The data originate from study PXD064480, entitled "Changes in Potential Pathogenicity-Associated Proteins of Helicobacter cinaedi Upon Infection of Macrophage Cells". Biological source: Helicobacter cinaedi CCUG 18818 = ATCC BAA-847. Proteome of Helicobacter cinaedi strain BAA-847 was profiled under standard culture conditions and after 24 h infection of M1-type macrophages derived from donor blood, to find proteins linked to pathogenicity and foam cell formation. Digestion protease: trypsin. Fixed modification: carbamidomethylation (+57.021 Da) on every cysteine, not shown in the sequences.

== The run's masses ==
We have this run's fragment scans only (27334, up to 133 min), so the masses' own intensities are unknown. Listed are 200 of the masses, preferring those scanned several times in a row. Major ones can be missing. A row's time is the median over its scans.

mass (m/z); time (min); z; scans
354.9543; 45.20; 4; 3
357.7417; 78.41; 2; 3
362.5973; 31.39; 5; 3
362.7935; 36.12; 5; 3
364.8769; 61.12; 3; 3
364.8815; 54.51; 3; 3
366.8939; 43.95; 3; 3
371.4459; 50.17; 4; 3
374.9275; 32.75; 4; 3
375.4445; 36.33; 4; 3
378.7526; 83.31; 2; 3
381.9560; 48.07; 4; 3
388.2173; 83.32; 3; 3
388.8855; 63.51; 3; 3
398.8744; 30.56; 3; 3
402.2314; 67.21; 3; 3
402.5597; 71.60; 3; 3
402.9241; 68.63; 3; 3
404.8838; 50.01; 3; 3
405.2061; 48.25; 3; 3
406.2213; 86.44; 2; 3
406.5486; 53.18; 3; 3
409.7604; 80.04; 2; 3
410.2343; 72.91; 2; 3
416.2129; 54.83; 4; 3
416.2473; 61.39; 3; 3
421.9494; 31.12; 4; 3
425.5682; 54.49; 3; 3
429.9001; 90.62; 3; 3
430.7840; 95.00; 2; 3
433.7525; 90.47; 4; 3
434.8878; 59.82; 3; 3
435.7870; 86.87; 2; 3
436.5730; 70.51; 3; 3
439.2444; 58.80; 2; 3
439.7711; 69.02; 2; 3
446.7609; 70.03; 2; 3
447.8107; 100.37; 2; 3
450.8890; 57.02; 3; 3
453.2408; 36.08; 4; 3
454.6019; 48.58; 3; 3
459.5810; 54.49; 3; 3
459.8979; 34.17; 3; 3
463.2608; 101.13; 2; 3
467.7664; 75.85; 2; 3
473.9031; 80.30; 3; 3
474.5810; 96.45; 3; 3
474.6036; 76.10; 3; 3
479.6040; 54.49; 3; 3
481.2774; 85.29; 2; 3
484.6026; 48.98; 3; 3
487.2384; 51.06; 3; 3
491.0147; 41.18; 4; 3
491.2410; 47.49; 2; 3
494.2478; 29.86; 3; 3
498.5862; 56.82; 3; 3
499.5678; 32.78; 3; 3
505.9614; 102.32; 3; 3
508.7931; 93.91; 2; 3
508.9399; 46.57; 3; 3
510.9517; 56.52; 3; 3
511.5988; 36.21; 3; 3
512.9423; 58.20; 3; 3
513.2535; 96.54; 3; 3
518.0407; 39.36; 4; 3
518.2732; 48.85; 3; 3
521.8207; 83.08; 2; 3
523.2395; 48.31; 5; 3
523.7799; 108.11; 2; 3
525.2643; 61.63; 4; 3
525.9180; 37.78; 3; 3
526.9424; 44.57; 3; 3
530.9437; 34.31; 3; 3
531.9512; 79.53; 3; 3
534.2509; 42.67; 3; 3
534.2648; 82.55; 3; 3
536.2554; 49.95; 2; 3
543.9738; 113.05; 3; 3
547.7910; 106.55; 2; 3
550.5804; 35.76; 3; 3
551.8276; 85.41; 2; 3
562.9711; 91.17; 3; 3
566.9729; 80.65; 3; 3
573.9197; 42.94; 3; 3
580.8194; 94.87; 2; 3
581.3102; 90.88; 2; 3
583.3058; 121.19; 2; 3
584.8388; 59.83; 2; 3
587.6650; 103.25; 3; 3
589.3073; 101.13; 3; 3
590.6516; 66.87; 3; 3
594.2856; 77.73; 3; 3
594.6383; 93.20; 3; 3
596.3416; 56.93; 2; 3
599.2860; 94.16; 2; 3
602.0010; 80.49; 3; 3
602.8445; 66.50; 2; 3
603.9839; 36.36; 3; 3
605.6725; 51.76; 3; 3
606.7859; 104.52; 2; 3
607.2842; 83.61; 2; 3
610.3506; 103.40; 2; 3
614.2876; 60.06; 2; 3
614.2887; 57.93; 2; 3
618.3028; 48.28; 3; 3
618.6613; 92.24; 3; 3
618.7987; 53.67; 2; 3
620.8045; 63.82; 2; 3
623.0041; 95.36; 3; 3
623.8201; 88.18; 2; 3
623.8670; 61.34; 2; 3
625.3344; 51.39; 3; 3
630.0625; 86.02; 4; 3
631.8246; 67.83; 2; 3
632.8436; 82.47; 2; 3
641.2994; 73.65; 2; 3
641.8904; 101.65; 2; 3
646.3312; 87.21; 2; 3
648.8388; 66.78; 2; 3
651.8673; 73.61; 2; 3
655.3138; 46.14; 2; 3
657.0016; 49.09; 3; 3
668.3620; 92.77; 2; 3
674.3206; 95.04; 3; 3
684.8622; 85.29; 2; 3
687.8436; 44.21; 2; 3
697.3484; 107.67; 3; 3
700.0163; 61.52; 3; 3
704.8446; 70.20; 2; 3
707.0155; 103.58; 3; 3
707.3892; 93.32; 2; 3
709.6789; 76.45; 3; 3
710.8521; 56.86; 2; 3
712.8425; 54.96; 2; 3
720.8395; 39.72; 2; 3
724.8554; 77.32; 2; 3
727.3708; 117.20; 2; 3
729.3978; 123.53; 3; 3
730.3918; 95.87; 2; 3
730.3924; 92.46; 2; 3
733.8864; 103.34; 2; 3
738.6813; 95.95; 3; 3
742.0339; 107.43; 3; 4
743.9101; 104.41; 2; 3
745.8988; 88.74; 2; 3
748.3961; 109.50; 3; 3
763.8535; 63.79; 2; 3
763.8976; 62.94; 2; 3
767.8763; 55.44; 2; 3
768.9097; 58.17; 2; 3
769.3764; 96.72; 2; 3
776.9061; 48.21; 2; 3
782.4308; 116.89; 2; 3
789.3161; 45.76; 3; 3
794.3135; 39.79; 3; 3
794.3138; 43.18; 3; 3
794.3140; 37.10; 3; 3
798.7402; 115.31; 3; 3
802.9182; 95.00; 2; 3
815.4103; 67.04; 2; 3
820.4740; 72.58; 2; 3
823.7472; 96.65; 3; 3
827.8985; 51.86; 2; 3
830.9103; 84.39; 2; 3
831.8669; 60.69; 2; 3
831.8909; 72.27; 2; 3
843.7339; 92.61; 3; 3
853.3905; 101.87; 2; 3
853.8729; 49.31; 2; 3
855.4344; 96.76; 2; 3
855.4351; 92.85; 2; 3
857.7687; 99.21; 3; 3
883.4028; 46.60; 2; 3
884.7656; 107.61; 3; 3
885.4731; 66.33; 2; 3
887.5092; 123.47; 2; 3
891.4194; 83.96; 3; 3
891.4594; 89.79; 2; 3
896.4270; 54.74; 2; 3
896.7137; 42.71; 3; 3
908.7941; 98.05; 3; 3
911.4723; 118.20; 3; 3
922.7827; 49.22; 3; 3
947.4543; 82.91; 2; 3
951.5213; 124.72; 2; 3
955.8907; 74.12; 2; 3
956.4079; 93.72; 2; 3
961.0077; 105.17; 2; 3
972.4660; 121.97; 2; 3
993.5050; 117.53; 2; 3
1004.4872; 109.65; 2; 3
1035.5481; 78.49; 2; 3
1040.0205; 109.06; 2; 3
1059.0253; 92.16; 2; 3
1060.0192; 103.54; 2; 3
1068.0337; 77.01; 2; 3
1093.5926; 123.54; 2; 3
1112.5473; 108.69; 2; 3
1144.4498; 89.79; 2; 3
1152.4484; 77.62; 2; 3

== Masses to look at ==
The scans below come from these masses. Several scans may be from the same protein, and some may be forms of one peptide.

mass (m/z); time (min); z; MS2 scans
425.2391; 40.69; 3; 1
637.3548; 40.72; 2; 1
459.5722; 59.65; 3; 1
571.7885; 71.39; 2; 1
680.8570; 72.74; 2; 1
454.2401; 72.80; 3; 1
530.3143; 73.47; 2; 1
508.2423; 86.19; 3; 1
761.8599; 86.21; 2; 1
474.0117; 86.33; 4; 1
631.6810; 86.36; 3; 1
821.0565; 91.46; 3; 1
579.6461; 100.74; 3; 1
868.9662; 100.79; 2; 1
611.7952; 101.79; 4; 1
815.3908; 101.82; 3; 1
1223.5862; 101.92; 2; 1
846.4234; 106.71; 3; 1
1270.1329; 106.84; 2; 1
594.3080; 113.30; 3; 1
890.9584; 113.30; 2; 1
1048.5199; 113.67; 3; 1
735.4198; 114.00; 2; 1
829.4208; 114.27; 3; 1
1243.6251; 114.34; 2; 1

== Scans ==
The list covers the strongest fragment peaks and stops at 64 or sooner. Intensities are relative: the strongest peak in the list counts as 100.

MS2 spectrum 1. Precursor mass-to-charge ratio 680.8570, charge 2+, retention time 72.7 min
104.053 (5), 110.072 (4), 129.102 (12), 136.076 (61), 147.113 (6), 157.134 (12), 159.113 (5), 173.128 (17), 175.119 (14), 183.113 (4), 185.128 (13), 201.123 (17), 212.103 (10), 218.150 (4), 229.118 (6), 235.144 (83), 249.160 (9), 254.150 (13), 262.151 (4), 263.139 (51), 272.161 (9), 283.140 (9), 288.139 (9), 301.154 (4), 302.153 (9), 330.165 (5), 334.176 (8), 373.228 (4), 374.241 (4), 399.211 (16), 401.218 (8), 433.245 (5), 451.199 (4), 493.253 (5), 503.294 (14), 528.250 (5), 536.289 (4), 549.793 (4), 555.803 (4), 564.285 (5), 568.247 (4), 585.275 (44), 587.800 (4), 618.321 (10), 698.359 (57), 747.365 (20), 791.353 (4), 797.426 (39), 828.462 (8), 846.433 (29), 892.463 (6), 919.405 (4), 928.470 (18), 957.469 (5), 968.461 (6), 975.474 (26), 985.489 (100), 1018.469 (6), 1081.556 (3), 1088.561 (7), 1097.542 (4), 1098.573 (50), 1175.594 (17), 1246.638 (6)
Ranking:
1. VYIGMVIGEHSR (99%)
Protein: Large ribosomal subunit assembly factor BipA (bipA, A0AAI8QGU6)
Peak annotations:
104.053 imm M
110.072 imm H
136.076 imm Y
175.119 y1
235.144 a2
262.151 y2
263.139 b2
288.139 GMV internal
302.153 IGM internal
334.176 YIG internal
399.211 y3
433.245 b4
493.253 y9^2+
528.250 y4
536.289 a5
549.793 y10^2+
564.285 b5
568.247 y5-17
585.275 y5
698.359 y6
797.426 y7
928.470 y8
968.461 y9-17
985.489 y9
1081.556 b10-18
1098.573 y10

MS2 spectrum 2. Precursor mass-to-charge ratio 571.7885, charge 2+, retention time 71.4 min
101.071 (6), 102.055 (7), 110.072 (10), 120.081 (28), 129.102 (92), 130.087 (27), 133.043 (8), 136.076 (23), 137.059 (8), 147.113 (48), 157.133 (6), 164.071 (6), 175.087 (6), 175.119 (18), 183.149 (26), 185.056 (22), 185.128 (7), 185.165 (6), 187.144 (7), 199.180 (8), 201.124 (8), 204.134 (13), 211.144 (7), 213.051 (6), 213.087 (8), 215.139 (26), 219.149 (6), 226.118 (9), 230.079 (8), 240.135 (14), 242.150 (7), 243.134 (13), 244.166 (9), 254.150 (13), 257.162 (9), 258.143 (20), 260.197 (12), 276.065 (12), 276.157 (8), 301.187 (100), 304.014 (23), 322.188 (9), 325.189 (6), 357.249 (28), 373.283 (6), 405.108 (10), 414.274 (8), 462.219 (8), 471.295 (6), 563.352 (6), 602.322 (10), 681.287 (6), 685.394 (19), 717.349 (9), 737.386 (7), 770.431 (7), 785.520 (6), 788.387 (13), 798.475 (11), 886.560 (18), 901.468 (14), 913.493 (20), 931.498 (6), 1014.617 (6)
Ranking:
1. DNDLDVNPIK (99%)
Protein: Large ribosomal subunit assembly factor BipA (bipA, A0AAI8QGU6)
Peak annotations:
129.102 y1-18
130.087 y1-17
147.113 y1
213.051 b2-17
230.079 b2
260.197 y2
357.249 y3
471.295 y4
685.394 y6
798.475 y7
913.493 y8

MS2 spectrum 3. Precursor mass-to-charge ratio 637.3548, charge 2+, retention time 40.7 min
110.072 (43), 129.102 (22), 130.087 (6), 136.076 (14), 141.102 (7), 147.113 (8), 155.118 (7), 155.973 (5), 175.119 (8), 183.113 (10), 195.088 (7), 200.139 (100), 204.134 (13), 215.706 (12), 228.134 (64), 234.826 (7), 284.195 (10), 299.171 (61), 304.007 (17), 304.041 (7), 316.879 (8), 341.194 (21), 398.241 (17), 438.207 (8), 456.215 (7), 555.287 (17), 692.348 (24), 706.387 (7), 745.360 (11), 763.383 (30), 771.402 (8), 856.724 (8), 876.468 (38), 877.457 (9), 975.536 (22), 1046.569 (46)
Ranking:
1. NIAVIAHVDHGK (99%)
Protein: Large ribosomal subunit assembly factor BipA (bipA, A0AAI8QGU6)
Peak annotations:
110.072 imm H
129.102 y1-18
130.087 y1-17
147.113 y1
195.088 HG internal
200.139 a2
204.134 y2
228.134 b2
284.195 IAV internal
299.171 b3
341.194 y3
398.241 b4
438.207 y4-18
456.215 y4
555.287 y5
692.348 y6
763.383 y7
876.468 y8
975.536 y9
1046.569 y10

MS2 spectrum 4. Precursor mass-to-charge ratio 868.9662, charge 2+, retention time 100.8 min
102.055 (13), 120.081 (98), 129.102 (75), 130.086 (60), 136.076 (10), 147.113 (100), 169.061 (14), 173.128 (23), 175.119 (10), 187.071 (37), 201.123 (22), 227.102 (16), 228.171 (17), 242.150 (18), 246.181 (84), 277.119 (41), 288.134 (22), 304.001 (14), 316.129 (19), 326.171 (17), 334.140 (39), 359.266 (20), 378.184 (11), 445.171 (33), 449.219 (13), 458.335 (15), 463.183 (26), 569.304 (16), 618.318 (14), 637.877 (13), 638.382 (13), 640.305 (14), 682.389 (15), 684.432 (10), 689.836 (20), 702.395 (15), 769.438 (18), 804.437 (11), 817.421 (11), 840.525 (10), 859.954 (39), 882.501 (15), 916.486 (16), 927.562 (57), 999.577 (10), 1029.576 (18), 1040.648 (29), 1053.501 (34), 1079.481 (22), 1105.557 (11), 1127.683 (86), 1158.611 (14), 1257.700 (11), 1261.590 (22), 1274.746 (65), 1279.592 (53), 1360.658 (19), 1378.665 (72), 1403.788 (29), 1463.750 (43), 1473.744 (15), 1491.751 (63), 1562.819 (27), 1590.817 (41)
Ranking:
1. EGFEFSISRPEVIVK (99%)
Protein: Large ribosomal subunit assembly factor BipA (bipA, A0AAI8QGU6)
Peak annotations:
102.055 a1
120.081 imm F
129.102 y1-18
130.086 y1-17
147.113 y1
169.061 b2-18
173.128 SI-28 internal
187.071 b2
201.123 SI internal
227.102 PE internal
228.171 y2-18
246.181 y2
277.119 FE internal
316.129 b3-18
326.171 PEV internal
334.140 b3
359.266 y3
445.171 b4-18
458.335 y4
463.183 b4
637.877 y11^2+
638.382 y11^2+ isotope
640.305 b11^2+
684.432 y6
689.836 b12^2+
702.395 y12^2+
804.437 y14^2+
840.525 y7
859.954 prec-18^2+
927.562 y8
1040.648 y9
1053.501 b9
1127.683 y10
1261.590 b11-18
1274.746 y11
1279.592 b11
1360.658 b12-18
1378.665 b12
1403.788 y12
1463.750 a13
1473.744 b13-18
1491.751 b13
1562.819 a14
1590.817 b14

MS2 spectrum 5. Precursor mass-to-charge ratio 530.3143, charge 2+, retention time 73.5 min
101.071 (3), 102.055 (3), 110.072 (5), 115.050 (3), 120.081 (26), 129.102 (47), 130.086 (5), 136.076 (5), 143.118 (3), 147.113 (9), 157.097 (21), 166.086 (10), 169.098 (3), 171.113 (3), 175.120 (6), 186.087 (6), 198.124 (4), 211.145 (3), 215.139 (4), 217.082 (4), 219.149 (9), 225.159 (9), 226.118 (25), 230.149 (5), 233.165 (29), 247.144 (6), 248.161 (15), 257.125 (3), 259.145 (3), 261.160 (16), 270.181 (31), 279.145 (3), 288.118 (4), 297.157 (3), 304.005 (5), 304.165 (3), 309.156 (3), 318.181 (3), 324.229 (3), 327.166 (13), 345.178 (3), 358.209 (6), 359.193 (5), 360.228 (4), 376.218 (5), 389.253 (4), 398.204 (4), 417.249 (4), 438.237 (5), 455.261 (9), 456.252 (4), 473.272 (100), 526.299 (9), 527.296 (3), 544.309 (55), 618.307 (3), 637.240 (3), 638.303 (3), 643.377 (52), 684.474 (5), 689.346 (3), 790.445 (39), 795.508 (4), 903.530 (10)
Ranking:
1. GVLFVAPQTK (99%)
Protein: Large ribosomal subunit assembly factor BipA (bipA, A0AAI8QGU6)
Peak annotations:
101.071 imm Q
120.081 imm F
129.102 a2
130.086 y1-17
143.118 VA-28 internal
147.113 y1
157.097 b2
169.098 AP internal
171.113 VA internal
198.124 PQ-28 internal
219.149 FV-28 internal
226.118 PQ internal
230.149 y2-18
233.165 LF-28 internal
247.144 FV internal
248.161 y2
261.160 LF internal
270.181 b3
297.157 APQ internal
309.156 PQT-18 internal
318.181 FVA internal
327.166 PQT internal
358.209 y3-18
359.193 y3-17
360.228 VLF internal
376.218 y3
389.253 a4
398.204 APQT internal
417.249 b4
455.261 y4-18
473.272 y4
526.299 y5-18
544.309 y5
643.377 y6
790.445 y7
903.530 y8

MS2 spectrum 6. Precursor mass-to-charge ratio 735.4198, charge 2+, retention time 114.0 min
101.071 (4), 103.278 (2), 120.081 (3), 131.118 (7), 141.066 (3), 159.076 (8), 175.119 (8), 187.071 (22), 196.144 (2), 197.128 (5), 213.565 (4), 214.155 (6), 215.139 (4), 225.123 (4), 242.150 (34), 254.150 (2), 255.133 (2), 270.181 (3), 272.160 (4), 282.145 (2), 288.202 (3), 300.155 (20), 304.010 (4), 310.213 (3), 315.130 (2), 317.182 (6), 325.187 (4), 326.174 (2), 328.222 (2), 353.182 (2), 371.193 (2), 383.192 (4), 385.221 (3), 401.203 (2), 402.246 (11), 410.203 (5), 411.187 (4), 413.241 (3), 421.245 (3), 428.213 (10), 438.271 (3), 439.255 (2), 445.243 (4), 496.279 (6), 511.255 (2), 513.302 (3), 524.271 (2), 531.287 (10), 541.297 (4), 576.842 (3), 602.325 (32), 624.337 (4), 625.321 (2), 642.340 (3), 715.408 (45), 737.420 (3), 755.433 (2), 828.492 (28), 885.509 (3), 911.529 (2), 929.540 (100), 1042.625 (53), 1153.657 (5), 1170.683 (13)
Ranking:
1. GELQITILAENLR (99%)
Protein: Large ribosomal subunit assembly factor BipA (bipA, A0AAI8QGU6)
Peak annotations:
101.071 imm Q
159.076 a2
175.119 y1
187.071 b2
197.128 IT-18 internal
214.155 LQ-28 internal
215.139 IT internal
242.150 LQ internal
272.160 a3
282.145 b3-18
288.202 y2
300.155 b3
310.213 ITI-18 internal
315.130 AEN internal
328.222 ITI internal
353.182 ELQ-18 internal
371.193 ELQ internal
385.221 y3-17
402.246 y3
410.203 b4-18
411.187 b4-17
428.213 b4
513.302 y9-17^2+
524.271 b5-17
531.287 y4
541.297 b5
576.842 y10-18^2+
602.325 y5
624.337 b6-18
625.321 b6-17
642.340 b6
715.408 y6
737.420 b7-18
755.433 b7
828.492 y7
911.529 y8-18
929.540 y8
1042.625 y9
1153.657 y10-17
1170.683 y10

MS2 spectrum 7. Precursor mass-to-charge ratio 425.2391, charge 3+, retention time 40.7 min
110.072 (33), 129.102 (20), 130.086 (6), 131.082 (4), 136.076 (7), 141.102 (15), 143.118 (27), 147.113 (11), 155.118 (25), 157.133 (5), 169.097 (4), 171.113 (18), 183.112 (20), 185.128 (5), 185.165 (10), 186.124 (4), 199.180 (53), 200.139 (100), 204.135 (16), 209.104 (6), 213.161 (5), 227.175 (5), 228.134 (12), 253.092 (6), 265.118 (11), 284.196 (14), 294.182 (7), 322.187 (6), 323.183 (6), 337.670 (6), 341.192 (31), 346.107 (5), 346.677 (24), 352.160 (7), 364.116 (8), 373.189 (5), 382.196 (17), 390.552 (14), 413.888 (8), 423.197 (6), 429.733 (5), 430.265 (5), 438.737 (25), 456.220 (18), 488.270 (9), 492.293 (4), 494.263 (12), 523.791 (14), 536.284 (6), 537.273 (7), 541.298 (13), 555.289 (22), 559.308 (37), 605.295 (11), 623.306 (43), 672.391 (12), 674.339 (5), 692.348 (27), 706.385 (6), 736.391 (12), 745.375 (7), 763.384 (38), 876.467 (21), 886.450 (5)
The same neutral mass as scan 3, in a different charge state and at about the same time. Recurring here: that scan's y1, y2, y3, y4, y5, y6, y7 and y8.
Ranking:
1. NIAVIAHVDHGK (99%)
Protein: Large ribosomal subunit assembly factor BipA (bipA, A0AAI8QGU6)
Peak annotations:
110.072 imm H
129.102 y1-18
130.086 y1-17
143.118 AV-28 internal
147.113 y1
157.133 IA-28 internal
171.113 AV internal
185.128 IA internal
185.165 VI-28 internal
186.124 y2-18
200.139 a2
204.135 y2
209.104 AH internal
213.161 VI internal
228.134 b2
253.092 DH internal
284.196 IAV internal
322.187 IAH internal
323.183 y3-18
337.670 y6-18^2+
341.192 y3
346.677 y6^2+
352.160 HVD internal
373.189 y7-18^2+
382.196 y7^2+
423.197 AHVD internal
429.733 y8-18^2+
438.737 y8^2+
456.220 y4
488.270 y9^2+
523.791 y10^2+
537.273 y5-18
555.289 y5
674.339 y6-18
692.348 y6
745.375 y7-18
763.384 y7
876.467 y8

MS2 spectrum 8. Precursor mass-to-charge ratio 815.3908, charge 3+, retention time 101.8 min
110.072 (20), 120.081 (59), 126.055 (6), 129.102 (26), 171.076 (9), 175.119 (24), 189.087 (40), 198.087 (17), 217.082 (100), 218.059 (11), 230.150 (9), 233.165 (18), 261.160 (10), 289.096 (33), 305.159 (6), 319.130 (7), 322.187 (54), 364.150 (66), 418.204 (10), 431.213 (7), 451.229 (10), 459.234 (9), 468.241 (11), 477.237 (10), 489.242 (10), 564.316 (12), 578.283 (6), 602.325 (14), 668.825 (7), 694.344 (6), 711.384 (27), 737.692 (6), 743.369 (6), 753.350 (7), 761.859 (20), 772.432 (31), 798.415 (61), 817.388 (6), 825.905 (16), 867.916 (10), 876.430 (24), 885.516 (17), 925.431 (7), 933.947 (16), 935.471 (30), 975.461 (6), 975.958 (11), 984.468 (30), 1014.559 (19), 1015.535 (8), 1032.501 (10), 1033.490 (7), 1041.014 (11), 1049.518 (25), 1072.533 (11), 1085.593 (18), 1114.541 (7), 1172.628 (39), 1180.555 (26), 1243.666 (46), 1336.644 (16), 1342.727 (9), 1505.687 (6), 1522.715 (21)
Ranking:
1. SEFLTDTKGEGVMNHSFLEFR (99%)
Protein: Large ribosomal subunit assembly factor BipA (bipA, A0AAI8QGU6)
Peak annotations:
110.072 imm H
120.081 imm F
175.119 y1
189.087 a2
217.082 b2
230.150 TK internal
233.165 FL-28 internal
261.160 FL internal
305.159 y2-17
322.187 y2
364.150 b3
431.213 LTDT internal
451.229 y3
459.234 y7-18^2+
468.241 y7^2+
477.237 b4
564.316 y4
578.283 b5
668.825 y11^2+
694.344 y18^3+
711.384 y5
743.369 y19^3+
753.350 y13-17^2+
761.859 y13^2+
798.415 y6
817.388 y14-17^2+
825.905 y14^2+
867.916 y15-17^2+
876.430 y15^2+
925.431 y16-17^2+
933.947 y16^2+
935.471 y7
975.461 y17-18^2+
975.958 y17-17^2+
984.468 y17^2+
1032.501 y8-17
1041.014 y18^2+
1049.518 y8
1114.541 y19^2+
1180.555 y9
1336.644 y11
1505.687 y13-17
1522.715 y13
Probably co-isolated: GCAVASAELGILAGADR (2+), giving b2 218.059, b3 289.096, y4 418.204, y5 489.242, y6 602.325, y8 772.432, y9 885.516, y10 1014.559, y11 1085.593, y12 1172.628, y13 1243.666, y14 1342.727

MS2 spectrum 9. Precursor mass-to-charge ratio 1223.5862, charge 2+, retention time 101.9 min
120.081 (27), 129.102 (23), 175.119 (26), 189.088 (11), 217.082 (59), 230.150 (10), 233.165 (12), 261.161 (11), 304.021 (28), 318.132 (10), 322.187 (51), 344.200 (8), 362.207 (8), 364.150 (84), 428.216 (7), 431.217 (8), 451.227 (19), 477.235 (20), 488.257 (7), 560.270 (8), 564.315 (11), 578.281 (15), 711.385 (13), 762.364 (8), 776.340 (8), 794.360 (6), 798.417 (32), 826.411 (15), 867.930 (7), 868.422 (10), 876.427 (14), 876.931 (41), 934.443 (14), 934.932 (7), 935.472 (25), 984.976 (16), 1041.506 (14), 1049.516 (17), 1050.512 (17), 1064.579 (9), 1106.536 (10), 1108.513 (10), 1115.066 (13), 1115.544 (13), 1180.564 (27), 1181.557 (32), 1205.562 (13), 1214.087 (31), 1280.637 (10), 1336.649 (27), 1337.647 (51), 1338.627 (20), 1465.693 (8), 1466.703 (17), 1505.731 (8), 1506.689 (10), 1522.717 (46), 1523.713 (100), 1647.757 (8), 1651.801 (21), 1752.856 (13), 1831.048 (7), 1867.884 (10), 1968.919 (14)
Ranking:
1. SEFLTDTKGEGVMN[Deamidated]HSFLEFR via the M+1 peak (85%)
Protein: Large ribosomal subunit assembly factor BipA (bipA, A0AAI8QGU6)
Peak annotations:
120.081 imm F
175.119 y1
189.088 a2
217.082 b2
230.150 TK internal
233.165 FL-28 internal
261.161 FL internal
318.132 TDT internal
322.187 y2
344.200 FLT-18 internal
362.207 FLT internal
364.150 b3
431.217 LTDT internal
451.227 y3
477.235 b4
560.270 b5-18
564.315 y4
578.281 b5
711.385 y5
762.364 y13^2+
776.340 b7-18
794.360 b7
798.417 y6
826.411 y14^2+
867.930 y15-18^2+
868.422 y15-17^2+
876.931 y15^2+
934.443 y16^2+
935.472 y7
984.976 y17^2+
1041.506 y18^2+
1050.512 y8
1106.536 y19-17^2+
1108.513 b10
1181.557 y9
1214.087 prec-18^2+
1337.647 y11
1466.703 y12
1506.689 y13-17
1523.713 y13
1647.757 b15
1651.801 y14
1752.856 y15
1867.884 y16
1968.919 y17

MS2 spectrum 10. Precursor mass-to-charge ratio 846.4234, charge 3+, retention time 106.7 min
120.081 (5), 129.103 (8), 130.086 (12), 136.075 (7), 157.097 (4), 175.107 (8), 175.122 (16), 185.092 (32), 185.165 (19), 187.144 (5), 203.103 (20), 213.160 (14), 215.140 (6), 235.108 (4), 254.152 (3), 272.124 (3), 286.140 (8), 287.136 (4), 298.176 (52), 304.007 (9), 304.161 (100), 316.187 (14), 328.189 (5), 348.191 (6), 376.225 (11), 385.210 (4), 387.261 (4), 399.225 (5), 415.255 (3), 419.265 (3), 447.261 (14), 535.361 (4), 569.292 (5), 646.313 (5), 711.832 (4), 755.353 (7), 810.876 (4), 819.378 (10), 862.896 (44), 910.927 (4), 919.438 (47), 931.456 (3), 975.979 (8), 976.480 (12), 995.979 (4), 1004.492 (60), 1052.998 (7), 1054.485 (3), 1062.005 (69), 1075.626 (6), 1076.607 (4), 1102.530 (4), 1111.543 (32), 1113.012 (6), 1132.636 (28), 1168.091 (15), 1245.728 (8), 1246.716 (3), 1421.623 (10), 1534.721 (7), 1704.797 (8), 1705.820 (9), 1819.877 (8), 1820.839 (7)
Ranking:
1. TTLVDGLLSQSGTFGEREQVDER (99%)
Protein: Large ribosomal subunit assembly factor BipA (bipA, A0AAI8QGU6)
Peak annotations:
120.081 imm F
175.107 a2
175.122 y1
185.092 b2-18
187.144 TL-28 internal
203.103 b2
215.140 TL internal
272.124 VDG internal
286.140 DGL internal
287.136 y2-17
298.176 b3-18
304.161 y2
316.187 b3
328.189 LVD internal
385.210 LVDG internal
387.261 a4
399.225 DGLL internal
415.255 b4
569.292 b6-18
646.313 y5
711.832 y12^2+
755.353 y13^2+
819.378 y14^2+
862.896 y15^2+
910.927 y16-17^2+
919.438 y16^2+
931.456 y7
975.979 y17^2+
976.480 y17^2+ isotope
995.979 y18-17^2+
1004.492 y18^2+
1052.998 y19-18^2+
1062.005 y19^2+
1102.530 y20-18^2+
1111.543 y20^2+
1168.091 y21^2+
1820.839 y16-17
Probably co-isolated: VIYAIGGATPVDFLKK (2+), giving b2 213.160, b3 376.225, b4 447.261, y4 535.361, y11 1132.636, y12 1245.728

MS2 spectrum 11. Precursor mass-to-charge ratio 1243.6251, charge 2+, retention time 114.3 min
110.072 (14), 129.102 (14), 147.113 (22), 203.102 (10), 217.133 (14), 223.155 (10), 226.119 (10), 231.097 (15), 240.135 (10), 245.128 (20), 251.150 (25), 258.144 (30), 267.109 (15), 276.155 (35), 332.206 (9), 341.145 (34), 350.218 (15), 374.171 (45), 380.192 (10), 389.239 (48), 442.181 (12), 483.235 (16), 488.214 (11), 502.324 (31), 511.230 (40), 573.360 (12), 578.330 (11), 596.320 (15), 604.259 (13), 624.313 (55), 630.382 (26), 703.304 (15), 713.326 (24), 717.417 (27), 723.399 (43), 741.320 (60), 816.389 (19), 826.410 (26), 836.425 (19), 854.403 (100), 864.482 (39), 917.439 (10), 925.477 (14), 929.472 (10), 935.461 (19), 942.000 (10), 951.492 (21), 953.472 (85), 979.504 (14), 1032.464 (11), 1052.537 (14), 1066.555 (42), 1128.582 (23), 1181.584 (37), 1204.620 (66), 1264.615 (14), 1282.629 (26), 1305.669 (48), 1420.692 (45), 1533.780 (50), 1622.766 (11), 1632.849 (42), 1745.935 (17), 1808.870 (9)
Ranking:
1. TEPFEHLVIDTPQDFSGAIIEK (99%)
Protein: Large ribosomal subunit assembly factor BipA (bipA, A0AAI8QGU6)
Peak annotations:
110.072 imm H
129.102 y1-18
147.113 y1
203.102 a2
217.133 PF-28 internal
223.155 HL-28 internal
226.119 PQ internal
231.097 b2
245.128 PF internal
251.150 HL internal
258.144 y2-18
267.109 EH internal
276.155 y2
341.145 PQD internal
350.218 HLV internal
374.171 EPF internal
380.192 EHL internal
389.239 y3
488.214 PQDF internal
502.324 y4
511.230 PFEH internal
573.360 y5
604.259 b5
624.313 PFEHL internal
630.382 y6
713.326 a6
717.417 y7
741.320 b6
826.410 a7
854.403 b7
864.482 y8
925.477 a8
935.461 b8-18
942.000 y17^2+
953.472 b8
979.504 y9
1066.555 b9
1128.582 y20^2+
1181.584 b10
1204.620 y11
1264.615 b11-18
1282.629 b11
1305.669 y12
1420.692 y13
1533.780 y14
1622.766 b14
1632.849 y15
1745.935 y16

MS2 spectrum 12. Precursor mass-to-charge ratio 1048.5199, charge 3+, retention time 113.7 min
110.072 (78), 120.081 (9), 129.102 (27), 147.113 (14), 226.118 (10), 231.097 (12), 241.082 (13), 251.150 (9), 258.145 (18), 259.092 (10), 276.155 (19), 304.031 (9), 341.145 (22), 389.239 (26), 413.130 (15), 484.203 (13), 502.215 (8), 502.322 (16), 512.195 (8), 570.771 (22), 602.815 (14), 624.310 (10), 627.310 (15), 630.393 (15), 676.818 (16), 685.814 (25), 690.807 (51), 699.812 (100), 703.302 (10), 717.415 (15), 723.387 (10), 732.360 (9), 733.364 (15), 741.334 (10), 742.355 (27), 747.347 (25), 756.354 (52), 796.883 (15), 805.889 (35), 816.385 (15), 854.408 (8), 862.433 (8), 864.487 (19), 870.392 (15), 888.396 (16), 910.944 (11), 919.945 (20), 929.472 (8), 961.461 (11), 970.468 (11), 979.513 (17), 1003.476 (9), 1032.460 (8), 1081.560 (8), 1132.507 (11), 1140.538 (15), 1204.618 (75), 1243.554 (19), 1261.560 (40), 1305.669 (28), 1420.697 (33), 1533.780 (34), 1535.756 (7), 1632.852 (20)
Relative to scan 11, the neutral mass is about 657.30 Da heavier. Shared peaks include that scan's y7, y8, y9, y11, y12, y13, y14 and y15. Shifted by that mass: that scan's b2 to 888.396 (b8 here), b5 to 1261.560 (b11 here).
Ranking:
1. EEN[Deamidated]GVKTEPFEHLVIDTPQDFSGAIIEK (95%)
Protein: Large ribosomal subunit assembly factor BipA (bipA, A0AAI8QGU6)
Peak annotations:
110.072 imm H
120.081 imm F
129.102 y1-18
147.113 y1
226.118 PQ internal
231.097 a2
241.082 b2-18
251.150 HL internal
258.145 y2-18
259.092 b2
276.155 y2
341.145 PQD internal
389.239 y3
413.130 b4-18
502.322 y4
512.195 b5-18
602.815 y11^2+
624.310 PFEHL internal
690.807 b12-18^2+
699.812 b12^2+
717.415 y7
723.387 PFEHLV internal
747.347 b13-18^2+
756.354 b13^2+
796.883 b14-18^2+
805.889 b14^2+
862.433 b15^2+
864.487 y8
870.392 b8-18
888.396 b8
910.944 b16-18^2+
919.945 b16^2+
961.461 b17-18^2+
970.468 b17^2+
979.513 y9
1132.507 b10
1140.538 b20^2+
1204.618 y11
1243.554 b11-18
1261.560 b11
1305.669 y12
1420.697 y13
1533.780 y14
1632.852 y15

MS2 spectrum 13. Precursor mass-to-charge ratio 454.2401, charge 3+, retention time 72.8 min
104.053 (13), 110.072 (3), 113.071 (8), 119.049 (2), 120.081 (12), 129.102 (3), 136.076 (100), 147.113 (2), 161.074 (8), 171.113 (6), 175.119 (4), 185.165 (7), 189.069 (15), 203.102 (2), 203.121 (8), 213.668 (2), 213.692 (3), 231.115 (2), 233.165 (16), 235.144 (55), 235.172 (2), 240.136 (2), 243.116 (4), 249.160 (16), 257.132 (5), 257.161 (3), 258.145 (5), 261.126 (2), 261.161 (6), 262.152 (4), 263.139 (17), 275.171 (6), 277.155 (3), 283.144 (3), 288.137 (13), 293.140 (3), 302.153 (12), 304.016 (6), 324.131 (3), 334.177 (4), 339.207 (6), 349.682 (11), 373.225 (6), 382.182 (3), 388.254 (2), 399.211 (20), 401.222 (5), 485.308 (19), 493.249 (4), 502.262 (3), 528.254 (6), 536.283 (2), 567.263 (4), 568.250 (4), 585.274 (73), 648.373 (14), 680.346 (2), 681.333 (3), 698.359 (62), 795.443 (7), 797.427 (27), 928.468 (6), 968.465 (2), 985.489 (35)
Same neutral mass as scan 1, at another charge and at about the same time. Shared peaks include scan 1's y3, y4, y5, y6, y7, y8, y9 and y9^2+.
Ranking:
1. VYIGMVIGEHSR (99%)
Protein: Large ribosomal subunit assembly factor BipA (bipA, A0AAI8QGU6)
Peak annotations:
104.053 imm M
110.072 imm H
136.076 imm Y
161.074 GM-28 internal
171.113 IG internal
175.119 y1
189.069 GM internal
203.121 MV-28 internal
231.115 MV internal
235.144 a2
249.160 YI-28 internal
262.152 y2
263.139 b2
277.155 YI internal
288.137 GMV internal
293.140 y5^2+
302.153 IGM internal
324.131 GEH internal
334.177 YIG internal
349.682 y6^2+
382.182 y3-17
399.211 y3
401.222 IGMV internal
493.249 y9^2+
528.254 y4
567.263 y5-18
568.250 y5-17
585.274 y5
680.346 y6-18
681.333 y6-17
698.359 y6
797.427 y7
928.468 y8
968.465 y9-17
985.489 y9
Probably co-isolated: IFYPLQK (2+), giving y1 147.113, b2 261.161, y2 275.171, y3 388.254, y4 485.308, y5 648.373, y6 795.443

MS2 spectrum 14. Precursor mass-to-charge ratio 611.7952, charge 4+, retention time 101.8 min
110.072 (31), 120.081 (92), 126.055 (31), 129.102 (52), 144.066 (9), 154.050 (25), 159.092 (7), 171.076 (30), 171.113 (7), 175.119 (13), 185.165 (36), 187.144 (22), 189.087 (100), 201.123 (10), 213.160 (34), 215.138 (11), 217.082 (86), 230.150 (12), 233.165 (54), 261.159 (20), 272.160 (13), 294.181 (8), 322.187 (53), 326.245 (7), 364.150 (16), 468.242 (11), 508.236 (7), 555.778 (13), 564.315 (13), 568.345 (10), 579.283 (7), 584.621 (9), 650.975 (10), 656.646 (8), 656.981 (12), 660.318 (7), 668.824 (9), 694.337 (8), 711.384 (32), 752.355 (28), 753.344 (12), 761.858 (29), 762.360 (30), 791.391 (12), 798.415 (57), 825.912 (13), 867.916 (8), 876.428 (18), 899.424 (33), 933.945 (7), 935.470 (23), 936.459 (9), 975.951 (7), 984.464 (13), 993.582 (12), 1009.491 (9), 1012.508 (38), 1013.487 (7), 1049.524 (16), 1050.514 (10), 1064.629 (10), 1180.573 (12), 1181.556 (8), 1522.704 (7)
The same neutral mass as scan 8, in a different charge state and at about the same time. Recurring here: scan 8's y11^2+, y13, y13^2+, y14^2+, y15^2+, y16^2+, y17^2+ and y18^3+.
Ranking:
1. SEFLTDTKGEGVMNHSFLEFR (99%)
Protein: Large ribosomal subunit assembly factor BipA (bipA, A0AAI8QGU6)
Peak annotations:
110.072 imm H
120.081 imm F
175.119 y1
187.144 LT-28 internal
189.087 a2
215.138 LT internal
217.082 b2
230.150 TK internal
233.165 FL-28 internal
261.159 FL internal
322.187 y2
364.150 b3
468.242 y7^2+
508.236 y13^3+
564.315 y4
584.621 y15^3+
656.646 y17^3+
656.981 y17^3+ isotope
660.318 y11-17^2+
668.824 y11^2+
694.337 y18^3+
711.384 y5
753.344 y13-17^2+
761.858 y13^2+
762.360 y13^2+ isotope
798.415 y6
825.912 y14^2+
867.916 y15-17^2+
876.428 y15^2+
933.945 y16^2+
935.470 y7
975.951 y17-17^2+
984.464 y17^2+
1049.524 y8
1180.573 y9
1522.704 y13

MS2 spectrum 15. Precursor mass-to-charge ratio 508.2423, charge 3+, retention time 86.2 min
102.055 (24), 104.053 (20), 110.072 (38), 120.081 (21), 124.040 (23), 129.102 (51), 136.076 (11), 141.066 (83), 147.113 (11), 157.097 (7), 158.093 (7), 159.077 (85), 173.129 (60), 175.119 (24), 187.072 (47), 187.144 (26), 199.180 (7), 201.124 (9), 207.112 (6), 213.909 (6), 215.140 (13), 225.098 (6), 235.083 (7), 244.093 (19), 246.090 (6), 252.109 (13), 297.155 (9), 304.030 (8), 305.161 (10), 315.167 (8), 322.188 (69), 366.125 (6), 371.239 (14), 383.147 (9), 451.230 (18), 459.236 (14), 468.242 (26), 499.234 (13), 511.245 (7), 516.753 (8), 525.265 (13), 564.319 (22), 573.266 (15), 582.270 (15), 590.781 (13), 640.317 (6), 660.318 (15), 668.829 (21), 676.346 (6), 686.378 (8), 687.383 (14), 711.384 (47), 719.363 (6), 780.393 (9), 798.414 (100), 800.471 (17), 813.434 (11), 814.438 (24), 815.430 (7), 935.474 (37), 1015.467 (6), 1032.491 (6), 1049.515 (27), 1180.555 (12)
Compared with scan 8, the neutral mass is about 921.45 Da lighter. Shared peaks include scan 8's y4, y5, y6, y7, y7^2+, y8, y9 and y11^2+.
Ranking:
1. GEGVMNHSFLEFR (99%)
Protein: Large ribosomal subunit assembly factor BipA (bipA, A0AAI8QGU6)
Peak annotations:
102.055 imm E
104.053 imm M
110.072 imm H
120.081 imm F
129.102 GV-28 internal
157.097 GV internal
158.093 y1-17
159.077 a2
175.119 y1
187.072 b2
225.098 HS internal
244.093 b3
246.090 MN internal
252.109 NH internal
305.161 y2-17
322.188 y2
451.230 y3
459.236 y7-18^2+
468.242 y7^2+
516.753 y8-17^2+
525.265 y8^2+
564.319 y4
582.270 y9-17^2+
590.781 y9^2+
640.317 y10^2+
660.318 y11-17^2+
668.829 y11^2+
711.384 y5
798.414 y6
935.474 y7
1032.491 y8-17
1049.515 y8
1180.555 y9

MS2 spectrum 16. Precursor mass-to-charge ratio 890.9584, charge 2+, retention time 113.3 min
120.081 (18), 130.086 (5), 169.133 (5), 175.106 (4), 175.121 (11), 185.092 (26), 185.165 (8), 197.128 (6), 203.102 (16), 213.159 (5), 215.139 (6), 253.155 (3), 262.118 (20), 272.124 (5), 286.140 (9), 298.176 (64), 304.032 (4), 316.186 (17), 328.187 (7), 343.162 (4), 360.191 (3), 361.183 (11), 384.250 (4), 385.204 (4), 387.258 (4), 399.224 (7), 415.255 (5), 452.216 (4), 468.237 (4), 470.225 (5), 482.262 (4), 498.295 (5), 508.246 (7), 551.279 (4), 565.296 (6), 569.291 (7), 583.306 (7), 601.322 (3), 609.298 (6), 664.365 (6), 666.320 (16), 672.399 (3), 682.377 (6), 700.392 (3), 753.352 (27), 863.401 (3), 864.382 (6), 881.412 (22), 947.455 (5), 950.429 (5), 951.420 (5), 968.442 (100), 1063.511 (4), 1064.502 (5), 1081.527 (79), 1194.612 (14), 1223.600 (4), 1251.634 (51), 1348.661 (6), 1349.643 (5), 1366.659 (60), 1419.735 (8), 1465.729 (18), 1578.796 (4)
Compared with scan 10, this peptide measures about 756.35 Da lighter. Shared peaks include scan 10's b2, b3, b4 and y1.
Ranking:
1. TTLVDGLLSQSGTFGER (99%)
Protein: Large ribosomal subunit assembly factor BipA (bipA, A0AAI8QGU6)
Peak annotations:
120.081 imm F
175.106 a2
175.121 y1
185.092 b2-18
185.165 LV-28 internal
197.128 TL-18 internal
203.102 b2
213.159 LV internal
215.139 TL internal
272.124 VDG internal
286.140 DGL internal
298.176 b3-18
316.186 b3
328.187 LVD internal
361.183 y3
387.258 a4
399.224 DGLL internal
415.255 b4
508.246 y4
569.291 b6-18
609.298 y5
666.320 y6
682.377 b7-18
700.392 b7
753.352 y7
863.401 y8-18
864.382 y8-17
881.412 y8
950.429 y9-18
951.420 y9-17
968.442 y9
1063.511 y10-18
1064.502 y10-17
1081.527 y10
1194.612 y11
1251.634 y12
1349.643 y13-17
1366.659 y13
1465.729 y14

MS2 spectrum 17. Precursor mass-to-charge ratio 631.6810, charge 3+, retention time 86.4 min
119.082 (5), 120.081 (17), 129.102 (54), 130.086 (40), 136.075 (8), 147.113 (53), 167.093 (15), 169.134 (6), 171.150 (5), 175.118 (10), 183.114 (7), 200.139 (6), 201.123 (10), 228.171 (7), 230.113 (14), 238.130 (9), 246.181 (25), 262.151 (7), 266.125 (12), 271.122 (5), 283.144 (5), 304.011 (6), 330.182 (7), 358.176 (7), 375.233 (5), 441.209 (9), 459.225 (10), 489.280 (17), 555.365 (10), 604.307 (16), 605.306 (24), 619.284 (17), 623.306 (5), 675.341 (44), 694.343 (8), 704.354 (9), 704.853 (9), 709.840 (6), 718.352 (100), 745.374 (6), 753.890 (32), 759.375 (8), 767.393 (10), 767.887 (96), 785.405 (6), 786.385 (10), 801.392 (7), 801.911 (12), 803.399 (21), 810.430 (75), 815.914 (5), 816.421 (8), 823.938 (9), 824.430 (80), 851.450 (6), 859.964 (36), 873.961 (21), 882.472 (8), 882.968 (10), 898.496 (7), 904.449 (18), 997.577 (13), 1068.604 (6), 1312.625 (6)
Relative to scan 4, this peptide measures about 156.10 Da heavier. Shared peaks include that scan's y1 and y2. Shifted by that mass, divided by the ion's charge: that scan's b4 to 619.284 (b5 here), b11^2+ to 718.352 (b12^2+ here), b12^2+ to 767.887 (b13^2+ here).
Ranking:
1. REGFEFSISRPEVIVK (90%)
Protein: Large ribosomal subunit assembly factor BipA (bipA, A0AAI8QGU6)
Peak annotations:
120.081 imm F
129.102 y1-18
130.086 y1-17
147.113 y1
183.114 SI-18 internal
201.123 SI internal
228.171 y2-18
246.181 y2
605.306 b10^2+
619.284 b5
709.840 b12-17^2+
718.352 b12^2+
759.375 b13-17^2+
767.887 b13^2+
815.914 b14-17^2+
816.421 b14-17^2+ isotope
824.430 b14^2+
859.964 y15-18^2+
873.961 b15^2+

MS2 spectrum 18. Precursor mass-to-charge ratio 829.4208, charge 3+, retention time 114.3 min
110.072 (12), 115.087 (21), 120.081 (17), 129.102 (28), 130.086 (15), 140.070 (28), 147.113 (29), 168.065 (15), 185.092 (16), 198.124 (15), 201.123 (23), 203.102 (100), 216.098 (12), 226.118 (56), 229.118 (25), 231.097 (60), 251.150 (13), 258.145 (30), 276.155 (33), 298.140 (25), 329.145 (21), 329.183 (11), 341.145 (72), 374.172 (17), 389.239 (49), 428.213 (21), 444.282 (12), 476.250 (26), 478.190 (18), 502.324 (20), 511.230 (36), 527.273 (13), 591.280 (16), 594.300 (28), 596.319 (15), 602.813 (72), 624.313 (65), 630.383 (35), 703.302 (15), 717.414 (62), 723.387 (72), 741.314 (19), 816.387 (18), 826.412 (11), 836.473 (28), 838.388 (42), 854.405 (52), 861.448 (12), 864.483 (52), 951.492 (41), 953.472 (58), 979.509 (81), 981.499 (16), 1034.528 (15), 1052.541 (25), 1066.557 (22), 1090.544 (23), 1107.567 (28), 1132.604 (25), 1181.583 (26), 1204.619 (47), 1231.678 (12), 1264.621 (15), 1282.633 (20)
The same neutral mass as scan 11, at another charge and at about the same time. The peaks in common include scan 11's y2, y3, y4, y6, y7, y8, y9 and y11.
Ranking:
1. TEPFEHLVIDTPQDFSGAIIEK (99%)
Protein: Large ribosomal subunit assembly factor BipA (bipA, A0AAI8QGU6)
Peak annotations:
110.072 imm H
120.081 imm F
129.102 y1-18
130.086 y1-17
147.113 y1
198.124 PQ-28 internal
201.123 ID-28 internal
203.102 a2
216.098 SGA internal
226.118 PQ internal
229.118 ID internal
231.097 b2
251.150 HL internal
258.145 y2-18
276.155 y2
329.183 SGAI internal
341.145 PQD internal
374.172 EPF internal
389.239 y3
478.190 QDFS internal
502.324 y4
511.230 PFEH internal
594.300 y11-17^2+
602.813 y11^2+
624.313 PFEHL internal
630.383 y6
717.414 y7
723.387 PFEHLV internal
741.314 b6
826.412 a7
854.405 b7
864.483 y8
953.472 b8
979.509 y9
1066.557 b9
1090.544 y10-17
1107.567 y10
1181.583 b10
1204.619 y11
1264.621 b11-18
1282.633 b11

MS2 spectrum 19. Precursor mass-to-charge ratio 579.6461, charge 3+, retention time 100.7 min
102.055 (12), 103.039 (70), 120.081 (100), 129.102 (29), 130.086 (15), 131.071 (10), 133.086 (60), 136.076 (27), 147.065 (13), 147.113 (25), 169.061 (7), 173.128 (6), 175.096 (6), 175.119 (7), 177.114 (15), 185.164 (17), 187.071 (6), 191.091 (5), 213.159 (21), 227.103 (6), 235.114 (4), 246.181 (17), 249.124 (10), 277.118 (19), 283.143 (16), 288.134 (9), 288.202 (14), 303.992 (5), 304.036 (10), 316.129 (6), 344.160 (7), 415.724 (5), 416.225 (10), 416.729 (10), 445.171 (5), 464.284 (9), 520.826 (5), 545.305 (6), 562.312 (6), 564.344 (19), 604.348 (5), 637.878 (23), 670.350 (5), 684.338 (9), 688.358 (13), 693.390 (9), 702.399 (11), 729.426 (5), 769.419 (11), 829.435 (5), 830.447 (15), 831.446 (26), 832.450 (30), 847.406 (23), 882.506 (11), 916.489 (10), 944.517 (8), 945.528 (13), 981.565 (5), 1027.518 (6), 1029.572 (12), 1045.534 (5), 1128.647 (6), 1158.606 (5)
The same neutral mass as scan 4, at another charge and at about the same time. The peaks in common include that scan's b2, y1, y2, y11^2+ and y12^2+.
Ranking:
1. EGFEFSISRPEVIVK (99%)
Protein: Large ribosomal subunit assembly factor BipA (bipA, A0AAI8QGU6)
Peak annotations:
102.055 a1
120.081 imm F
129.102 y1-18
130.086 y1-17
147.113 y1
169.061 b2-18
187.071 b2
246.181 y2
316.129 b3-18
445.171 b4-18
464.284 y8^2+
520.826 y9^2+
564.344 y10^2+
637.878 y11^2+
693.390 y12-18^2+
702.399 y12^2+

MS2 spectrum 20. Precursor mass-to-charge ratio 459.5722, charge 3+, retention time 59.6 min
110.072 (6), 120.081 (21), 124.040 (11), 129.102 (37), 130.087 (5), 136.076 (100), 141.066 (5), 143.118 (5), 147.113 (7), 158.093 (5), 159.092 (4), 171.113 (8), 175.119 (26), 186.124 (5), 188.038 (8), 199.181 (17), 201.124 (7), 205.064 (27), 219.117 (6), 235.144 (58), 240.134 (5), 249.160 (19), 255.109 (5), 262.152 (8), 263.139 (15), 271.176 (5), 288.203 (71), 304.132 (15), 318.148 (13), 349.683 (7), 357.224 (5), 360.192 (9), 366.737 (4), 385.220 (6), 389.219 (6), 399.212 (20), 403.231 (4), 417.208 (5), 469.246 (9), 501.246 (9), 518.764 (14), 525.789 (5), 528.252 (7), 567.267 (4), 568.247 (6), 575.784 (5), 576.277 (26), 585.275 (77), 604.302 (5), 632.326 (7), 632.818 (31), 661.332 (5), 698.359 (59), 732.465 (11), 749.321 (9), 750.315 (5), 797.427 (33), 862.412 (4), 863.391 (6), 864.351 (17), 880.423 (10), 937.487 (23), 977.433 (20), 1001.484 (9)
Relative to scan 1, the neutral mass is about 16.00 Da heavier. The peaks in common include that scan's b2, y1, y2, y3, y4, y5, y6 and y7. Moved by the same mass, divided by the ion's charge: that scan's y9 to 1001.484, y9^2+ to 501.246.
Ranking:
1. VYIGM[Oxidation]VIGEHSR (99%)
Protein: Large ribosomal subunit assembly factor BipA (bipA, A0AAI8QGU6)
Peak annotations:
110.072 imm H
136.076 imm Y
143.118 IG-28 internal
158.093 y1-17
171.113 IG internal
175.119 y1
205.064 GM[Oxidation] internal
235.144 a2
262.152 y2
263.139 b2
304.132 GM[Oxidation]V internal
318.148 IGM[Oxidation] internal
349.683 y6^2+
399.212 y3
469.246 y9-64^2+
501.246 y9^2+
528.252 y4
567.267 y5-18
568.247 y5-17
585.275 y5
661.332 b6-18
698.359 y6
797.427 y7
937.487 y9-64
1001.484 y9

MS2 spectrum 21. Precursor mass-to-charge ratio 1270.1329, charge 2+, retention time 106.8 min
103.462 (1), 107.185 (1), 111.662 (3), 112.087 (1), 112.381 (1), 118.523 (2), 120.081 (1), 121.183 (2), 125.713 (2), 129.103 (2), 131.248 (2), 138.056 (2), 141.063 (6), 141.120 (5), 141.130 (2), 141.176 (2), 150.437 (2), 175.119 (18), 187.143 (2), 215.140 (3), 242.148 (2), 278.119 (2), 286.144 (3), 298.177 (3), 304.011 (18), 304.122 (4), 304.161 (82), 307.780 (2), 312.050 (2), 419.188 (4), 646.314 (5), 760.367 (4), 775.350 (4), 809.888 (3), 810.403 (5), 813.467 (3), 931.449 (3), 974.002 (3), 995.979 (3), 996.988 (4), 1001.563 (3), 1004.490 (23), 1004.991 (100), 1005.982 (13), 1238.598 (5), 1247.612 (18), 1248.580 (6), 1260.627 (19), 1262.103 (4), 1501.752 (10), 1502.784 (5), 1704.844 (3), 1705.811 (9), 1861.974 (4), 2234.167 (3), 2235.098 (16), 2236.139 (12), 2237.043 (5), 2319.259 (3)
Ranking:
1. TTLVDGLLSQSGTFGEREQVDER via the M+2 peak (90%)
Protein: Large ribosomal subunit assembly factor BipA (bipA, A0AAI8QGU6)
Peak annotations:
112.087 imm R-17
120.081 imm F
175.119 y1
298.177 b3-18
304.161 y2
419.188 y3
646.314 y5
775.350 y6
813.467 b8
931.449 y7
995.979 y18-17^2+
1004.490 y18^2+
1004.991 y18^2+ isotope

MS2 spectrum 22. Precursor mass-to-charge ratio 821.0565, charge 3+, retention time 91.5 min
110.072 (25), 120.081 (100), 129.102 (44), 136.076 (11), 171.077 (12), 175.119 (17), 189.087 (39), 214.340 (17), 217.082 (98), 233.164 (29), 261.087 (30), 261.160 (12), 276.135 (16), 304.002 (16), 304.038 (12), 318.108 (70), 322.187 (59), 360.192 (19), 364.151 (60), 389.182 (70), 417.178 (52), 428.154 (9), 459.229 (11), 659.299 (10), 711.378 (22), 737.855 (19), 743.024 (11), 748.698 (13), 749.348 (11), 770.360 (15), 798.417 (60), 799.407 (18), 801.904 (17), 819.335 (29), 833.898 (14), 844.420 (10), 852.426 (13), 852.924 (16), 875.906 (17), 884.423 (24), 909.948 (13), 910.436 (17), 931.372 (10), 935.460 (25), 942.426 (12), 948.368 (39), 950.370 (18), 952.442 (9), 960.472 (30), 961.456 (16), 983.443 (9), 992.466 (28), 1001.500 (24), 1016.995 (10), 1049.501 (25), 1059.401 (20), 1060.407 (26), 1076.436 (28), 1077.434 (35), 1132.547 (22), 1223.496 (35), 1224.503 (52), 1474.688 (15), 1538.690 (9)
Ranking:
1. SEFLTDTKGEGVM[Oxidation]NHSFLEFR via the M+1 peak (99%)
Protein: Large ribosomal subunit assembly factor BipA (bipA, A0AAI8QGU6)
Peak annotations:
110.072 imm H
120.081 imm F
175.119 y1
189.087 a2
217.082 b2
322.187 y2
364.151 b3
459.229 b4-18
711.378 y5
748.698 y19^3+
798.417 y6
801.904 y14-64^2+
833.898 y14^2+
852.426 y15-64^2+
852.924 y15-64^2+ isotope
875.906 y15-17^2+
884.423 y15^2+
935.460 y7
961.456 b9-18
983.443 y17-18^2+
992.466 y17^2+
1049.501 y8
1132.547 y9-64
1538.690 y13

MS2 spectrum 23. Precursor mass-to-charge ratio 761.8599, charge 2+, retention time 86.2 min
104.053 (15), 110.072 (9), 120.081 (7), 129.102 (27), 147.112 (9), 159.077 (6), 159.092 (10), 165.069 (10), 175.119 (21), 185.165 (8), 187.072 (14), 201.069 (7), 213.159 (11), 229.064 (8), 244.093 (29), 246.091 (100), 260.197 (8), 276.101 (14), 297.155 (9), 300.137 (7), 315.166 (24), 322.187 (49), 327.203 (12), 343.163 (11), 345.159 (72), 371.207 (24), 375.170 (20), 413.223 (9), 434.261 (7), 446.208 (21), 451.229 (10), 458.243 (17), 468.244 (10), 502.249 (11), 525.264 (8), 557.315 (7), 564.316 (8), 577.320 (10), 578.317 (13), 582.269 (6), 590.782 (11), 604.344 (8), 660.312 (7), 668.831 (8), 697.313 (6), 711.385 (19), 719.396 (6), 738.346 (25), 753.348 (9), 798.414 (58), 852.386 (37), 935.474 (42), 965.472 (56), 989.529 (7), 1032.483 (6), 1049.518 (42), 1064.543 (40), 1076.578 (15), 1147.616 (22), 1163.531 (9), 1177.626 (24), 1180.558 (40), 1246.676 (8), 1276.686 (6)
Same neutral mass as scan 15, at another charge and at about the same time. Shared peaks include that scan's y6, y7, y7^2+, y8, y8^2+, y9, y9^2+ and y11^2+.
Ranking:
1. GEGVMNHSFLEFR (99%)
Protein: Large ribosomal subunit assembly factor BipA (bipA, A0AAI8QGU6)
Peak annotations:
104.053 imm M
110.072 imm H
120.081 imm F
159.077 a2
175.119 y1
187.072 b2
244.093 b3
315.166 a4
322.187 y2
343.163 b4
451.229 y3
468.244 y7^2+
525.264 y8^2+
564.316 y4
582.269 y9-17^2+
590.782 y9^2+
660.312 y11-17^2+
668.831 y11^2+
711.385 y5
753.348 prec-17^2+
798.414 y6
935.474 y7
1032.483 y8-17
1049.518 y8
1163.531 y9-17
1180.558 y9
Probably co-isolated: MNVLVINCGSSSLK (2+), giving y1 147.112, b2 246.091, y2 260.197, b3 345.159, y4 434.261, b4 458.243, b5 557.315, y6 578.317, y7 738.346, y8 852.386, y9 965.472, y10 1064.543, y11 1177.626, y12 1276.686

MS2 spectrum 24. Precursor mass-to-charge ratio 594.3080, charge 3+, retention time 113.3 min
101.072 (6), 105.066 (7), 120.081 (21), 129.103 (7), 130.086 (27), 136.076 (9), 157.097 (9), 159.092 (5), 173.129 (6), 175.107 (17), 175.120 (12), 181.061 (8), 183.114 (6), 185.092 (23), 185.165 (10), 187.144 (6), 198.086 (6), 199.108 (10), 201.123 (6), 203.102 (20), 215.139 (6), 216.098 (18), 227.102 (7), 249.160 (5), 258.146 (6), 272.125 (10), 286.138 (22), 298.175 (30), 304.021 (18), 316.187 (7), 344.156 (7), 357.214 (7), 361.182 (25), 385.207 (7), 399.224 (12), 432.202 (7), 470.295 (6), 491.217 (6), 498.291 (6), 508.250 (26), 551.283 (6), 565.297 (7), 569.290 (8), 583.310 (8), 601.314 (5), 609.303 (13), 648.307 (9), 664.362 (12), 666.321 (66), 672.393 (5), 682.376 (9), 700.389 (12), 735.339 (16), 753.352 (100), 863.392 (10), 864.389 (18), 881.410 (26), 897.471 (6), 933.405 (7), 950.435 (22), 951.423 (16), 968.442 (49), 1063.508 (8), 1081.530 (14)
Same neutral mass as scan 16, in a different charge state and at about the same time. Shared peaks include scan 16's y3, y4, y5, y6, y7, y8, y9 and y10.
Ranking:
1. TTLVDGLLSQSGTFGER (99%)
Protein: Large ribosomal subunit assembly factor BipA (bipA, A0AAI8QGU6)
Peak annotations:
101.072 imm Q
120.081 imm F
173.129 LS-28 internal
175.107 a2
175.120 y1
183.114 LS-18 internal
185.092 b2-18
187.144 TL-28 internal
198.086 SQ-18 internal
201.123 LS internal
203.102 b2
215.139 TL internal
216.098 SQ internal
272.125 VDG internal
286.138 DGL internal
298.175 b3-18
316.187 b3
344.156 y3-17
361.182 y3
385.207 LVDG internal
399.224 DGLL internal
432.202 y8-18^2+
508.250 y4
569.290 b6-18
609.303 y5
648.307 y6-18
666.321 y6
672.393 a7
682.376 b7-18
700.389 b7
735.339 y7-18
753.352 y7
863.392 y8-18
864.389 y8-17
881.410 y8
950.435 y9-18
951.423 y9-17
968.442 y9
1063.508 y10-18
1081.530 y10

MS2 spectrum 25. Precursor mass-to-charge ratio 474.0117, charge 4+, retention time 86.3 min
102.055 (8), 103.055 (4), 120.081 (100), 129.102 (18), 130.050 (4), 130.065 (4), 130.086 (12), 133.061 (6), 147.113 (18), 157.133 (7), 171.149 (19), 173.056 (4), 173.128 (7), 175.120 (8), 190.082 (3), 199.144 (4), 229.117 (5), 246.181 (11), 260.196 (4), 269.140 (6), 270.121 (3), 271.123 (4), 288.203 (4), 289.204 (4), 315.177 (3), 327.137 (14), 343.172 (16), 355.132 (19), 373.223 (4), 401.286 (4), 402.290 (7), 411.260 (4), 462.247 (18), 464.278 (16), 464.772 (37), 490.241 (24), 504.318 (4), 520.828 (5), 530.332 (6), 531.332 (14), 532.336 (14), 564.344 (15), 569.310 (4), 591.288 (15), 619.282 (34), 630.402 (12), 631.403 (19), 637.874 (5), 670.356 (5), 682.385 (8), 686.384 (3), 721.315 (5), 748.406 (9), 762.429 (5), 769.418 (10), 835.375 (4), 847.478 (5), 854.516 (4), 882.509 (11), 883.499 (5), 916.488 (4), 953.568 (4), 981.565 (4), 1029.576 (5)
The same neutral mass as scan 17, at another charge and at about the same time. Shared peaks include that scan's b5, y1 and y2.
Ranking:
1. REGFEFSISRPEVIVK (99%)
Protein: Large ribosomal subunit assembly factor BipA (bipA, A0AAI8QGU6)
Peak annotations:
102.055 imm E
120.081 imm F
129.102 y1-18
130.086 y1-17
147.113 y1
246.181 y2
315.177 a3
343.172 b3
462.247 a4
464.278 y8^2+
490.241 b4
520.828 y9^2+
564.344 y10^2+
591.288 a5
619.282 b5
637.874 y11^2+
835.375 b7-18

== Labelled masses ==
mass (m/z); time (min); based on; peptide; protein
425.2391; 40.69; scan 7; NIAVIAHVDHGK; bipA
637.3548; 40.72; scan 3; NIAVIAHVDHGK; bipA
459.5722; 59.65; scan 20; VYIGM[Oxidation]VIGEHSR; bipA
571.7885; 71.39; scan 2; DNDLDVNPIK; bipA
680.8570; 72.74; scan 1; VYIGMVIGEHSR; bipA
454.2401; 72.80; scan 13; VYIGMVIGEHSR; bipA
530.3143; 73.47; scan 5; GVLFVAPQTK; bipA
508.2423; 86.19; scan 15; GEGVMNHSFLEFR; bipA
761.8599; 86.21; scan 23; GEGVMNHSFLEFR; bipA
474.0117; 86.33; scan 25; REGFEFSISRPEVIVK; bipA
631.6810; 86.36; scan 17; REGFEFSISRPEVIVK; bipA
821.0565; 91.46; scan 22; SEFLTDTKGEGVM[Oxidation]NHSFLEFR via the M+1 peak; bipA
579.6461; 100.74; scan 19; EGFEFSISRPEVIVK; bipA
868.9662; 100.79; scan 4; EGFEFSISRPEVIVK; bipA
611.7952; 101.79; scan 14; SEFLTDTKGEGVMNHSFLEFR; bipA
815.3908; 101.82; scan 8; SEFLTDTKGEGVMNHSFLEFR; bipA
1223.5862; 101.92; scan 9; SEFLTDTKGEGVMN[Deamidated]HSFLEFR via the M+1 peak; bipA
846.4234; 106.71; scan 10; TTLVDGLLSQSGTFGEREQVDER; bipA
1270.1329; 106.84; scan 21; TTLVDGLLSQSGTFGEREQVDER via the M+2 peak; bipA
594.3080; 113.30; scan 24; TTLVDGLLSQSGTFGER; bipA
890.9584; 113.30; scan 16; TTLVDGLLSQSGTFGER; bipA
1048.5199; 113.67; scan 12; EEN[Deamidated]GVKTEPFEHLVIDTPQDFSGAIIEK; bipA
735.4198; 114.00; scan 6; GELQITILAENLR; bipA
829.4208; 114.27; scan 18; TEPFEHLVIDTPQDFSGAIIEK; bipA
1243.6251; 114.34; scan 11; TEPFEHLVIDTPQDFSGAIIEK; bipA

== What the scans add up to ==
- Scans 1, 2, 3, 4, 5, 6, 7, 8, 9, 10, 11, 12, 13, 14, 15, 16, 17, 18, 19, 20, 21, 22, 23, 24 and 25: 13 peptides of Large ribosomal subunit assembly factor BipA (bipA, A0AAI8QGU6). These scans cover residues 6-40, 360-416, 451-471 and 505-536 of its 600 residues.